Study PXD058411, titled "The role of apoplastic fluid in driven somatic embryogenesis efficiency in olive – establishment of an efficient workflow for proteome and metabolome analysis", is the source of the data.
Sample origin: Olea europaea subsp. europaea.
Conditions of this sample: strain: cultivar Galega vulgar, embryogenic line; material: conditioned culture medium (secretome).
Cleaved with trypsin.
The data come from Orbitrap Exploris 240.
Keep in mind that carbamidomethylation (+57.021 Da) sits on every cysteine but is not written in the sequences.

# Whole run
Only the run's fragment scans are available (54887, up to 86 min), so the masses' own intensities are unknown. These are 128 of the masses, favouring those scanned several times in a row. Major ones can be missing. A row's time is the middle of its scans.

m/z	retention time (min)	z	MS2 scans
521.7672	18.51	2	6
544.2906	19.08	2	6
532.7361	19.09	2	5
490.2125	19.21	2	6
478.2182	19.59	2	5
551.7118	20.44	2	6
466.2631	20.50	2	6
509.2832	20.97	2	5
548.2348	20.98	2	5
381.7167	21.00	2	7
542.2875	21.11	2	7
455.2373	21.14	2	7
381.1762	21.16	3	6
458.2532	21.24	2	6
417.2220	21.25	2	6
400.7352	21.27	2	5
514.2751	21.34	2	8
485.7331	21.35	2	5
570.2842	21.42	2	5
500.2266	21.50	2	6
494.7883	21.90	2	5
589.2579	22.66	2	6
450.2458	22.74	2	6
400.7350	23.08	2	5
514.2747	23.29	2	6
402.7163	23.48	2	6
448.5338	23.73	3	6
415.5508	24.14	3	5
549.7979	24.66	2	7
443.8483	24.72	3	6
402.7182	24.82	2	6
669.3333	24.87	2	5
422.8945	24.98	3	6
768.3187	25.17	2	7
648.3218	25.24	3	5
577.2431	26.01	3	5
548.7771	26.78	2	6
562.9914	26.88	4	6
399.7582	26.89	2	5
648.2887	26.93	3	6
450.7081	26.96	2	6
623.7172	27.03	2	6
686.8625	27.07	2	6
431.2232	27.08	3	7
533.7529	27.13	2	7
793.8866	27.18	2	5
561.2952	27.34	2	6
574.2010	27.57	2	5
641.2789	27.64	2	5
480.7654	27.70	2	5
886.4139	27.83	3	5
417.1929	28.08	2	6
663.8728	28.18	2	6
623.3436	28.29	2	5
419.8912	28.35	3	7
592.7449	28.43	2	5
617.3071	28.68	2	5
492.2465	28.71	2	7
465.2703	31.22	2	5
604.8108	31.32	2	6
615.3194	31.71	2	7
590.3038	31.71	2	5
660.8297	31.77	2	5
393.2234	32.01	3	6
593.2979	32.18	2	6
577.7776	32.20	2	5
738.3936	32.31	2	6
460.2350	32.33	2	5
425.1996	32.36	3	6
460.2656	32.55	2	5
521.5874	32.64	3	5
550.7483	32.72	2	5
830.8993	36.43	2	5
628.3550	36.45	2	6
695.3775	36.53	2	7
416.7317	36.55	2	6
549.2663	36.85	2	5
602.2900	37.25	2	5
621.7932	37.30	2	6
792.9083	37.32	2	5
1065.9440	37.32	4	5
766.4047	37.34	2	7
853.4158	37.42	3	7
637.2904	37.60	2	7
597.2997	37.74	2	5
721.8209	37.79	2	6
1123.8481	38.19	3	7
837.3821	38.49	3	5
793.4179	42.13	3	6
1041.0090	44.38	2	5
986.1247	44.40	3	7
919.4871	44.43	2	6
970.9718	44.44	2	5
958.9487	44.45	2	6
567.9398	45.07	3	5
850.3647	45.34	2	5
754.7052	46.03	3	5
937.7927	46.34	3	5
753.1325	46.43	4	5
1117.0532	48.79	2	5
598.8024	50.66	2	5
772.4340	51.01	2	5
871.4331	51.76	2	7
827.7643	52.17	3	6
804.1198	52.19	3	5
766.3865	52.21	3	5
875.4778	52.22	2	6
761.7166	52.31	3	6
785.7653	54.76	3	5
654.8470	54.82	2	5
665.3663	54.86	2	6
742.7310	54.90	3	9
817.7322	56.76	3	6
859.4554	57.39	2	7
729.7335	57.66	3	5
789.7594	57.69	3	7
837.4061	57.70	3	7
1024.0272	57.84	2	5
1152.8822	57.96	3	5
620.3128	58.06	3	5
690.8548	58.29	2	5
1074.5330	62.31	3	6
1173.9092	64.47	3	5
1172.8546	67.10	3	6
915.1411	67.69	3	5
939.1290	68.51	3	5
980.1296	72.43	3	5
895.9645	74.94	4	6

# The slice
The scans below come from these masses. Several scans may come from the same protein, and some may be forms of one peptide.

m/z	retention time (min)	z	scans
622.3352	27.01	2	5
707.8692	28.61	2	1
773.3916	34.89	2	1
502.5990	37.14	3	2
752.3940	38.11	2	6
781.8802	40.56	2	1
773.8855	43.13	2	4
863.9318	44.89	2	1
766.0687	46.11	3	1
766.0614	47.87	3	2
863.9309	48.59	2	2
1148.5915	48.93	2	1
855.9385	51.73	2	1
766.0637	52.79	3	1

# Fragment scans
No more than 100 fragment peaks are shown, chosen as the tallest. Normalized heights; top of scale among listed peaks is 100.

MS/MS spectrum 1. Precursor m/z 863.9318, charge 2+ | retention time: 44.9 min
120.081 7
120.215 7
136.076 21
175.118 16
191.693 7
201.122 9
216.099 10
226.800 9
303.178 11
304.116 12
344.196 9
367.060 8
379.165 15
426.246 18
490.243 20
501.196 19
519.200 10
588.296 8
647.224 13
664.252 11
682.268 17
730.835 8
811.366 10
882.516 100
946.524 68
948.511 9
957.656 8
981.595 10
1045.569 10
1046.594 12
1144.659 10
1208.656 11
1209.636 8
Annotation:
  175.12 y1 +R
  490.24 y4 +PAM(+15.99)
  946.52 y8
  1045.57 y9 +V
  1208.66 y10 +Y
  304.12 b3 +SDT
  519.20 b5 +SQ
  682.27 b6 +Y
  426.25 y4-CH4SO
  882.52 y8-CH4SO
  501.20 b5-H2O
  664.25 b6-H2O
  216.10 int. SQ
  344.20 int. VPF
  120.08 imm(F)
  136.08 imm(Y)
ID: SDTSQYVPFVLPAM(+15.99)R (90%)

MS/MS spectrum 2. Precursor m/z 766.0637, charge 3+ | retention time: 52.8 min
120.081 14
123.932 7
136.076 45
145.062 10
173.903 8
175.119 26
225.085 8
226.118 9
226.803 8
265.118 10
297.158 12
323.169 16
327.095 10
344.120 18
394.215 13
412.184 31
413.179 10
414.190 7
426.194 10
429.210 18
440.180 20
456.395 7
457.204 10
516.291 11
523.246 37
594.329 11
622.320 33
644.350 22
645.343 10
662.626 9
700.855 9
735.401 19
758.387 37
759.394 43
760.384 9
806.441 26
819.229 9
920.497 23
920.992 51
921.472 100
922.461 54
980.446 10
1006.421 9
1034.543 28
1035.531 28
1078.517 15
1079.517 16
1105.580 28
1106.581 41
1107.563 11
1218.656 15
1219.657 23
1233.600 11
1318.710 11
Annotation:
  175.12 y1 +R
  516.29 y4 +NNI
  644.35 y5 +Q
  758.39 y6 +N
  1034.54 y8 +LY
  1105.58 y9 +A
  1218.66 y10 +I
  759.39 y13++ +AEV
  920.50 y16++ +PPQ
  344.12 b4
  457.20 b5 +L
  1078.52 b11
  327.10 b4-NH3
  440.18 b5-NH3
  429.21 a5
  760.38 prec-NH3+++
  297.16 int. PQA
  622.32 int. PPQAEV
  136.08 imm(Y)
  1079.52 b11 iso1
ID: NGN(+0.98)GLPPQAEVIALYNQNNIR (50%) or N(+0.98)GNGLPPQAEVIALYNQNNIR (45%)
The fragments leave the site open.

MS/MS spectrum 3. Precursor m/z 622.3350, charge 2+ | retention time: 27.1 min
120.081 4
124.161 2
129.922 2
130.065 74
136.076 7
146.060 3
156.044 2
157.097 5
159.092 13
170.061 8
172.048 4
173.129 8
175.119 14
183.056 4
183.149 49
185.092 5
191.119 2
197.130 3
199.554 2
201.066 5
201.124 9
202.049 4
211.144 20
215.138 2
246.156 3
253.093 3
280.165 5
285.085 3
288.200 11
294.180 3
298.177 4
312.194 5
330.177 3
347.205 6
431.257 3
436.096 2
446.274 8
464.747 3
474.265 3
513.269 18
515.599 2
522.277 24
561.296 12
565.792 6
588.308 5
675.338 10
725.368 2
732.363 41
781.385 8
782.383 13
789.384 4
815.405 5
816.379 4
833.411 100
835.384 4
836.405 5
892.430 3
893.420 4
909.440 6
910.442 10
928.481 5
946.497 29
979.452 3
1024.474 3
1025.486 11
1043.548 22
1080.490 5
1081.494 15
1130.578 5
Annotation:
  175.12 y1 +R
  288.20 y2 +I
  474.27 y4 +GE
  588.31 y5 +N
  675.34 y6 +S
  732.36 y7 +G
  833.41 y8 +T
  946.50 y9 +L
  1043.55 y10 +P
  522.28 y10++
  1130.58 y11 +S
  565.79 y11++
  201.12 b2 +IS
  298.18 b3 +P
  815.41 y8-H2O
  816.38 y8-NH3
  928.48 y9-H2O
  464.75 y9-H2O++
  513.27 y10-H2O++
  280.17 b3-H2O
  173.13 a2
  157.10 int. SP-CO
  183.15 int. PL-CO
  185.09 int. SP
  197.13 int. LT-H2O
  211.14 int. PL
  215.14 int. LT
  294.18 int. PLT-H2O
  312.19 int. PLT
ID: ISPLTGSNGEIR (99%)

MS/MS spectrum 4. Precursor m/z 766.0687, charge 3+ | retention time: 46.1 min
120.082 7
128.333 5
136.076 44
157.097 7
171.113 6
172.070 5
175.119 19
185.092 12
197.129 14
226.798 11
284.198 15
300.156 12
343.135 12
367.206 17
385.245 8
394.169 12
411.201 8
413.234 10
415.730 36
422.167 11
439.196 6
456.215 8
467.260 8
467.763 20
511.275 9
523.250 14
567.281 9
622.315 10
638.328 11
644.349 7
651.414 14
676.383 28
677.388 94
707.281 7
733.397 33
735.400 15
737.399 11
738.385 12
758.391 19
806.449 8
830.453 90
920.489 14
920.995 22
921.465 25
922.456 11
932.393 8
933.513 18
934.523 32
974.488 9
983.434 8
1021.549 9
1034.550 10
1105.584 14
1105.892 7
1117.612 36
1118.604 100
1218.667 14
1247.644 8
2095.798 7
Annotation:
  175.12 y1 +R
  644.35 y5
  758.39 y6 +N
  921.47 y7 +Y
  1034.55 y8 +L
  1105.58 y9 +A
  1218.67 y10 +I
  920.49 y16++
  172.07 b2 +NG
  343.14 b4 +NG
  456.22 b5 +L
  439.20 b5-NH3
  136.08 imm(Y)
  921.00 y16++ iso1
ID: NGNGLPPQAEVIALYNQNNIR via the M+1 peak (99%)

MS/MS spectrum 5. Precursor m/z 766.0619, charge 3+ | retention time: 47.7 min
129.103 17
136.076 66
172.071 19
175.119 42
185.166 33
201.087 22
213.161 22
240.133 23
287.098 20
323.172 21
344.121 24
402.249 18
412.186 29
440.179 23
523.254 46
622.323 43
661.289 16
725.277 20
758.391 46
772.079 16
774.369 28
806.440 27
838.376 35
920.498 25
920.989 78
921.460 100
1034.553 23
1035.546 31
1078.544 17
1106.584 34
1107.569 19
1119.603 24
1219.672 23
Annotation:
  175.12 y1 +R
  402.25 y3 +NI
  758.39 y6 +NQN
  921.46 y7 +Y
  1034.55 y8 +L
  920.50 y16++
  172.07 b2 +NG
  287.10 b3 +N(+0.98)
  344.12 b4 +G
  440.18 b5-NH3
  323.17 int. PPQ
  523.25 int. PPQAE
  622.32 int. PPQAEV
  136.08 imm(Y)
ID: NGN(+0.98)GLPPQAEVIALYNQNNIR (70%) or N(+0.98)GNGLPPQAEVIALYNQNNIR (20%)

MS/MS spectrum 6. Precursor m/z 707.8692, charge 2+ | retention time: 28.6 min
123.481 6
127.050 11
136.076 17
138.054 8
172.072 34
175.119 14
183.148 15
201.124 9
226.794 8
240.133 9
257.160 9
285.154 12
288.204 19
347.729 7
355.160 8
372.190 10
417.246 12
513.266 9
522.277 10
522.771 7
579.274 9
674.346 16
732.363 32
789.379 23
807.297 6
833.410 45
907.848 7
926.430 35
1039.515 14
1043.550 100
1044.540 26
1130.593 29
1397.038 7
Against scan 3, the neutral mass is about 171.07 Da heavier. Recurring here: that scan's y1, y2, y7, y8, y10 and y10++. Moved by the same mass: that scan's b2 to 372.19 (b4 here).
Annotation:
  175.12 y1 +R
  288.20 y2 +I
  417.25 y3 +E
  732.36 y7
  833.41 y8 +T
  1043.55 y10 +PL
  522.28 y10++
  172.07 b2 +GN
  285.15 b3 +I
  372.19 b4 +S
  355.16 b4-NH3
  257.16 a3
  201.12 int. IS
ID: GNISPLTGSNGEIR (99%)

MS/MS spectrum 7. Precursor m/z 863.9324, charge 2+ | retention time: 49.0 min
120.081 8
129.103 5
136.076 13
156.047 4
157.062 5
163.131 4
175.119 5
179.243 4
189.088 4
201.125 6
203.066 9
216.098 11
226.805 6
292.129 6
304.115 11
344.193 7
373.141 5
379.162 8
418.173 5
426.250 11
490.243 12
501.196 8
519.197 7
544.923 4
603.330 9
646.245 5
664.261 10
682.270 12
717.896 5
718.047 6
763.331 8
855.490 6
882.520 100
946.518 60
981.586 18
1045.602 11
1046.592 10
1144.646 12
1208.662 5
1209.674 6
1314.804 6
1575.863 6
Same precursor as scan 1, but 4 min later. Recurring here: scan 1's b3, b6, y1, y4, y8 and y10.
Annotation:
  175.12 y1 +R
  490.24 y4 +PAM(+15.99)
  603.33 y5 +L
  946.52 y8 +PFV
  1208.66 y10 +YV
  203.07 b2 +SD
  304.12 b3 +T
  682.27 b6 +SQY
  426.25 y4-CH4SO
  882.52 y8-CH4SO
  981.59 y9-CH4SO
  1144.65 y10-CH4SO
  373.14 b4-H2O
  501.20 b5-H2O
  664.26 b6-H2O
  763.33 b7-H2O
  189.09 int. TS
  216.10 int. SQ
  292.13 int. QY
  379.16 int. SQY
  120.08 imm(F)
  136.08 imm(Y)
  1209.67 y10 iso1
ID: SDTSQYVPFVLPAM(+15.99)R (99%)

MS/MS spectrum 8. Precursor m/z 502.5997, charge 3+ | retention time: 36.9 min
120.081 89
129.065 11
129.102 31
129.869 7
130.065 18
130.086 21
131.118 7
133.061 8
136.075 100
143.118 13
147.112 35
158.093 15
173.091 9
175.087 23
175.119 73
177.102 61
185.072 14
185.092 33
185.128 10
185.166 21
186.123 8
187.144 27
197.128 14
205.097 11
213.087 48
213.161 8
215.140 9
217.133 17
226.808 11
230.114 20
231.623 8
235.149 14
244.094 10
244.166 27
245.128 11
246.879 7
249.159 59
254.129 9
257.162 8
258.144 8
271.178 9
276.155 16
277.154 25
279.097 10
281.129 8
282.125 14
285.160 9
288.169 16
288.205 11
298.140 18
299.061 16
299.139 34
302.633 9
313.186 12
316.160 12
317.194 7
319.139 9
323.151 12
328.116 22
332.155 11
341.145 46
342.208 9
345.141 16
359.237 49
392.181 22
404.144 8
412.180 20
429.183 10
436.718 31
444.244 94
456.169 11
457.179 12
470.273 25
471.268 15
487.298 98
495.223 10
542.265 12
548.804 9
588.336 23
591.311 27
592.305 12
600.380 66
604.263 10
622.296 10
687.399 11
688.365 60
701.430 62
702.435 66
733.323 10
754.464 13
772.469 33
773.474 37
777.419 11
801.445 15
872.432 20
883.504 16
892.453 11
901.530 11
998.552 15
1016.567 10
Annotation:
  175.12 y1 +R
  288.21 y2 +L
  359.24 y3 +A
  487.30 y4 +Q
  600.38 y5 +L
  701.43 y6 +T
  772.47 y7 +A
  277.15 b2 +IY
  392.18 b3 +D
  604.26 b5 +PD
  158.09 y1-NH3
  271.18 y2-NH3
  342.21 y3-NH3
  470.27 y4-NH3
  754.46 y7-H2O
  883.50 y8-NH3
  249.16 a2
  313.19 int. LQA
  328.12 int. DPD
  341.15 int. PDQ
  412.18 int. PDQA
  456.17 int. DPDQ
  136.08 imm(Y)
  702.44 y6 iso1
  773.47 y7 iso1
ID: IYDPDQATLQALR via the M+2 peak (99%)

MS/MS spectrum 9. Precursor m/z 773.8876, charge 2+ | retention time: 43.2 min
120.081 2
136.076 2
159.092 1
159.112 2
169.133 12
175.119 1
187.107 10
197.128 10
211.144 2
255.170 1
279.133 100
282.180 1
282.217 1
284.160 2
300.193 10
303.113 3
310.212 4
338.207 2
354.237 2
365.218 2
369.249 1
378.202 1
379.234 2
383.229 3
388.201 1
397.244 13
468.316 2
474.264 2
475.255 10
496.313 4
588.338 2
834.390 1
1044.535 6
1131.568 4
Annotation:
  175.12 y1 +R
  474.26 y4 +GEI
  834.39 y8
  1044.54 y10 +PL
  1131.57 y11 +S
  303.11 b3 +MGN
ID: MGNISPLTGSN(+0.98)GEIR (70%)

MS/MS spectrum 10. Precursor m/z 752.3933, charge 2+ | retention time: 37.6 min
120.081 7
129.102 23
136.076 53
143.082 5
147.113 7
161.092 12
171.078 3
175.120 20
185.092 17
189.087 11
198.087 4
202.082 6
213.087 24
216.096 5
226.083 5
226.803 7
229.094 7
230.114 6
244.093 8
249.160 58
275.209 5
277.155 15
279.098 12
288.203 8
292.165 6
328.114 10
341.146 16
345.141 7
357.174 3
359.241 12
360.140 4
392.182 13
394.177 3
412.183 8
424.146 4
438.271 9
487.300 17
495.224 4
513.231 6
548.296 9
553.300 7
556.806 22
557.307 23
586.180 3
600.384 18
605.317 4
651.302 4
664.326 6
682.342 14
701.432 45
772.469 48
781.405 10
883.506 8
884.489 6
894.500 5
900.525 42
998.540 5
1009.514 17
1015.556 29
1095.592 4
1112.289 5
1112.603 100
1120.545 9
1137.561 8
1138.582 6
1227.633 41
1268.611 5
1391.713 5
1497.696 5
Annotation:
  175.12 y1 +R
  288.20 y2 +L
  359.24 y3 +A
  487.30 y4 +Q
  600.38 y5 +L
  701.43 y6 +T
  772.47 y7 +A
  900.53 y8 +Q
  1015.56 y9 +D
  1112.60 y10 +P
  556.81 y10++
  1227.63 y11 +D
  277.16 b2 +IY
  392.18 b3 +D
  883.51 y8-NH3
  1095.59 y10-NH3
  548.30 y10-NH3++
  605.32 y11-H2O++
  249.16 a2
  185.09 int. DP-CO
  213.09 int. DP
  216.10 int. DQ-CO
  244.09 int. DQ
  279.10 int. YD
  328.11 int. DPD
  341.15 int. PDQ
  412.18 int. PDQA
  513.23 int. PDQAT
  136.08 imm(Y)
  557.31 y10++ iso1
ID: IYDPDQATLQALR (99%)

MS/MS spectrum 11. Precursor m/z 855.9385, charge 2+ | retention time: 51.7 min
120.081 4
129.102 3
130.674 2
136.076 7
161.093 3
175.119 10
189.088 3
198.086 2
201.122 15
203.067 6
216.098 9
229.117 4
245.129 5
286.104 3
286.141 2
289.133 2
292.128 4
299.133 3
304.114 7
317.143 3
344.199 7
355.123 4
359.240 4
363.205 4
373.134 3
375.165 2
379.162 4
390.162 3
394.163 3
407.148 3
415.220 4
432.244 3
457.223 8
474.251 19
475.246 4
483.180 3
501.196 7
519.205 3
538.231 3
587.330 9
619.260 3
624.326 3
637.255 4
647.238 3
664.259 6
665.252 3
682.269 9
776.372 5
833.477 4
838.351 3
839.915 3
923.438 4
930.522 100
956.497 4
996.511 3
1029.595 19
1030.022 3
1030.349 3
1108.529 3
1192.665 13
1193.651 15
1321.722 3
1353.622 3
Against scan 1, the neutral mass is about 15.99 Da lighter. The peaks in common include that scan's b3, b5, b6 and y1. Moved by the same mass: scan 1's y4 to 474.25, y8 to 930.52, y9 to 1029.60, y10 to 1192.67.
Annotation:
  175.12 y1 +R
  474.25 y4 +PAM
  587.33 y5 +L
  833.48 y7 +FV
  930.52 y8 +P
  1029.60 y9 +V
  1192.67 y10 +Y
  203.07 b2 +SD
  304.11 b3 +T
  519.21 b5 +SQ
  682.27 b6 +Y
  289.13 y2-NH3
  457.22 y4-NH3
  286.10 b3-H2O
  373.13 b4-H2O
  501.20 b5-H2O
  664.26 b6-H2O
  161.09 int. TS-CO
  189.09 int. TS
  198.09 int. SQ-H2O
  216.10 int. SQ
  245.13 int. PF
  292.13 int. QY
  344.20 int. VPF
  379.16 int. SQY
  120.08 imm(F)
  136.08 imm(Y)
ID: SDTSQYVPFVLPAMR (90%)

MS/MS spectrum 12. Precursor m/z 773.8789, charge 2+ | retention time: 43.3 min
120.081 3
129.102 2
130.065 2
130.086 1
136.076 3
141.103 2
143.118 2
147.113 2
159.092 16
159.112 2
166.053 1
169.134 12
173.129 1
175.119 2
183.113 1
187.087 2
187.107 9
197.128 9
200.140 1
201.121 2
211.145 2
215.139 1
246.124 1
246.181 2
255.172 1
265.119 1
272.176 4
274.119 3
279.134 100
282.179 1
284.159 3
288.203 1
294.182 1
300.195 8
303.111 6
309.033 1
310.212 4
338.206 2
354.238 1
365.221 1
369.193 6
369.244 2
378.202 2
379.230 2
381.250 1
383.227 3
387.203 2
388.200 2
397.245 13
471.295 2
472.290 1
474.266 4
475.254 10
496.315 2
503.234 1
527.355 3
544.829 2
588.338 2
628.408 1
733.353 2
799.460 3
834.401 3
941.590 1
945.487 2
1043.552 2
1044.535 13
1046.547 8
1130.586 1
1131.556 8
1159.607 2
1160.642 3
Against scan 3, the neutral mass is about 303.09 Da heavier. Recurring here: scan 3's y1, y2 and y4.
Annotation:
  175.12 y1 +R
  288.20 y2 +I
  474.27 y4 +GE
  733.35 y7 +GSN(+0.98)
  834.40 y8 +T
  1044.54 y10 +PL
  1131.56 y11 +S
  303.11 b3 +MGN
  503.23 b5 +IS
ID: MGNISPLTGSN(+0.98)GEIR (75%)

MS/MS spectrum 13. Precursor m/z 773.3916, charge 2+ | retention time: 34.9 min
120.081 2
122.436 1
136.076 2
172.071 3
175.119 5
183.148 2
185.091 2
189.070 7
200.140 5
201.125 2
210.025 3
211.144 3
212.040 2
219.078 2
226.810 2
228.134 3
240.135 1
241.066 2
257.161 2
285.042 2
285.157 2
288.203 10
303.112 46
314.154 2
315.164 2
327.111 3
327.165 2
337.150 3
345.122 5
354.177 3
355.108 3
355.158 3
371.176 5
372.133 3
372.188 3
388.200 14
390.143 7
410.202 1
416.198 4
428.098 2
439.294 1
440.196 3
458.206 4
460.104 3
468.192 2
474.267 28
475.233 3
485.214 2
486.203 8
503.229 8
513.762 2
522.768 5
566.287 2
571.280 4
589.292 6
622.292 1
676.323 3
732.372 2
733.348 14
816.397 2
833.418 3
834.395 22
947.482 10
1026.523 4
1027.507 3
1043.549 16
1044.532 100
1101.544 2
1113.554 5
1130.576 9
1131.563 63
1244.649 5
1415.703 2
Compared with scan 6, the neutral mass is about 131.04 Da heavier. The peaks in common include that scan's y1, y2, y7, y8 and y10. Shifted by that mass: scan 6's b2 to 303.11 (b3 here), b3 to 416.20 (b4 here), b4 to 503.23 (b5 here).
Annotation:
  175.12 y1 +R
  288.20 y2 +I
  474.27 y4 +GE
  732.37 y7 +GSN
  833.42 y8 +T
  1043.55 y10 +PL
  1130.58 y11 +S
  189.07 b2 +MG
  303.11 b3 +N
  416.20 b4 +I
  503.23 b5 +S
  571.28 y5-NH3
  816.40 y8-NH3
  1026.52 y10-NH3
  513.76 y10-NH3++
  1113.55 y11-NH3
  485.21 b5-H2O
  486.20 b5-NH3
  388.20 a4
  475.23 a5
  285.16 int. GNI
  315.16 int. NIS
  372.19 int. GNIS
ID: MGNISPLTGSNGEIR (99%)

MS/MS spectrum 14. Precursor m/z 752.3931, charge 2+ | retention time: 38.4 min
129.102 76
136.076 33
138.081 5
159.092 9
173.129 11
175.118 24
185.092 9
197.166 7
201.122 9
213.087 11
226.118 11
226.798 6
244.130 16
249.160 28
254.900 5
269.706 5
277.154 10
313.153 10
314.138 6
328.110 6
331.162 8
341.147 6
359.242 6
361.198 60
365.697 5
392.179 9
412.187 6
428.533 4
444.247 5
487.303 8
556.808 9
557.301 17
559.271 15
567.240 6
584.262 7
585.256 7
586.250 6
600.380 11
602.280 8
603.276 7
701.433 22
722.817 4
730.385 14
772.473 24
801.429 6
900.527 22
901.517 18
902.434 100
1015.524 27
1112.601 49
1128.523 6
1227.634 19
The same precursor as scan 10. Recurring here: that scan's y4, y5, y6, y7, y8, y10, y10++ and y11.
Annotation:
  175.12 y1 +R
  359.24 y3 +AL
  487.30 y4 +Q
  600.38 y5 +L
  701.43 y6 +T
  772.47 y7 +A
  900.53 y8 +Q
  1112.60 y10 +PD
  556.81 y10++
  1227.63 y11 +D
  277.15 b2 +IY
  392.18 b3 +D
  586.25 b5-H2O
  1128.52 b10-NH3
  249.16 a2
  341.15 int. PDQ
  136.08 imm(Y)
ID: IYDPDQATLQALR (99%)

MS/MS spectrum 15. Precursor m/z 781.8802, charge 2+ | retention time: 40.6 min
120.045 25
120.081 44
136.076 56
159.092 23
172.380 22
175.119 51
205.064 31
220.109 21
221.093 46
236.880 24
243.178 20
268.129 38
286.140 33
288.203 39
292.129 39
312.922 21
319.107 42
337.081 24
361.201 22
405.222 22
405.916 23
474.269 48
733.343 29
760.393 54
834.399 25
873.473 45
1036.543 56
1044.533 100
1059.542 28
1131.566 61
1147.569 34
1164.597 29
Relative to scan 13, this peptide measures about 16.98 Da heavier. Recurring here: scan 13's y1, y2 and y4.
Annotation:
  175.12 y1 +R
  288.20 y2 +I
  474.27 y4 +GE
  733.34 y7 +GSN(+0.98)
  834.40 y8 +T
  1044.53 y10 +PL
  1131.57 y11 +S
  205.06 b2 +M(+15.99)G
  319.11 b3 +N
ID: M(+15.99)GNISPLTGSN(+0.98)GEIR (98%)

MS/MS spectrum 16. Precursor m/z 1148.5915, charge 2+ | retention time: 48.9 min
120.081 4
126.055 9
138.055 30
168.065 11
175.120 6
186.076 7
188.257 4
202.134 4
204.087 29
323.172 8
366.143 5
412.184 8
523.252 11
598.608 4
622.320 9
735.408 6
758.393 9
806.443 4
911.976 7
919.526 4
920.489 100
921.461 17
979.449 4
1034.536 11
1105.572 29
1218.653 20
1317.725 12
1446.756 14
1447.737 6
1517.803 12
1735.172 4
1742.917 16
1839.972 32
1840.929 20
Annotation:
  175.12 y1 +R
  758.39 y6
  921.46 y7 +Y
  1034.54 y8 +L
  1105.57 y9 +A
  1218.65 y10 +I
  1317.73 y11 +V
  1446.76 y12 +E
  1517.80 y13 +A
  1742.92 y15 +PQ
  1839.97 y16 +P
  920.49 y16++
  979.45 b10
  911.98 y16-NH3++
  323.17 int. PPQ
  523.25 int. PPQAE
  622.32 int. PPQAEV
ID: N(+0.98)GNGLPPQAEVIALYNQNNIR (45%) or NGN(+0.98)GLPPQAEVIALYNQNNIR (45%)

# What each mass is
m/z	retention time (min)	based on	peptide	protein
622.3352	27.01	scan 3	ISPLTGSNGEIR	Peroxidase (A0A8S0QYF1)
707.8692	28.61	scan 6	GNISPLTGSNGEIR	Peroxidase (A0A8S0QYF1)
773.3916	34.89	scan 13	MGNISPLTGSNGEIR	Peroxidase (A0A8S0QYF1)
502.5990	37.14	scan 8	IYDPDQATLQALR via the M+2 peak	Glucan endo-1,3-beta-glucosidase, acidic-like (A0A8S0UQC7)
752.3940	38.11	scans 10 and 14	IYDPDQATLQALR	Glucan endo-1,3-beta-glucosidase, acidic-like (A0A8S0UQC7)
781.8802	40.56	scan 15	M(+15.99)GNISPLTGSN(+0.98)GEIR	Peroxidase (A0A8S0QYF1)
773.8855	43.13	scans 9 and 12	MGNISPLTGSN(+0.98)GEIR (uncertain)	Peroxidase (A0A8S0QYF1), if the peptide is right
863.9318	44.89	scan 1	SDTSQYVPFVLPAM(+15.99)R	Glucan endo-1,3-beta-glucosidase, acidic-like (A0A8S0UQC7)
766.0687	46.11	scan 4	NGNGLPPQAEVIALYNQNNIR via the M+1 peak	Glucan endo-1,3-beta-glucosidase, acidic-like (A0A8S0UQC7)
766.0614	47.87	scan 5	NGN(+0.98)GLPPQAEVIALYNQNNIR (uncertain)	Glucan endo-1,3-beta-glucosidase, acidic-like (A0A8S0UQC7)
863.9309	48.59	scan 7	SDTSQYVPFVLPAM(+15.99)R	Glucan endo-1,3-beta-glucosidase, acidic-like (A0A8S0UQC7)
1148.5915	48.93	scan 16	N(+0.98)GNGLPPQAEVIALYNQNNIR (uncertain)	Glucan endo-1,3-beta-glucosidase, acidic-like (A0A8S0UQC7)
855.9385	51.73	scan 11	SDTSQYVPFVLPAMR	Glucan endo-1,3-beta-glucosidase, acidic-like (A0A8S0UQC7)
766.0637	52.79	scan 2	NGN(+0.98)GLPPQAEVIALYNQNNIR (site uncertain)	Glucan endo-1,3-beta-glucosidase, acidic-like (A0A8S0UQC7)

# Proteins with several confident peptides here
- Scans 1, 2, 4, 5, 7, 8, 10, 11, 14 and 16: 3 peptides of Glucan endo-1,3-beta-glucosidase, acidic-like (OLEA9_A106246, A0A8S0UQC7). These scans cover residues 37-57, 61-73 and 128-142 of its 343 residues.
- Scans 3, 6, 13 and 15: 3 peptides of Peroxidase (OLEA9_A000398, A0A8S0QYF1). These scans cover residues 296-310 of its 317 residues. Scans 9 and 12 may belong here too.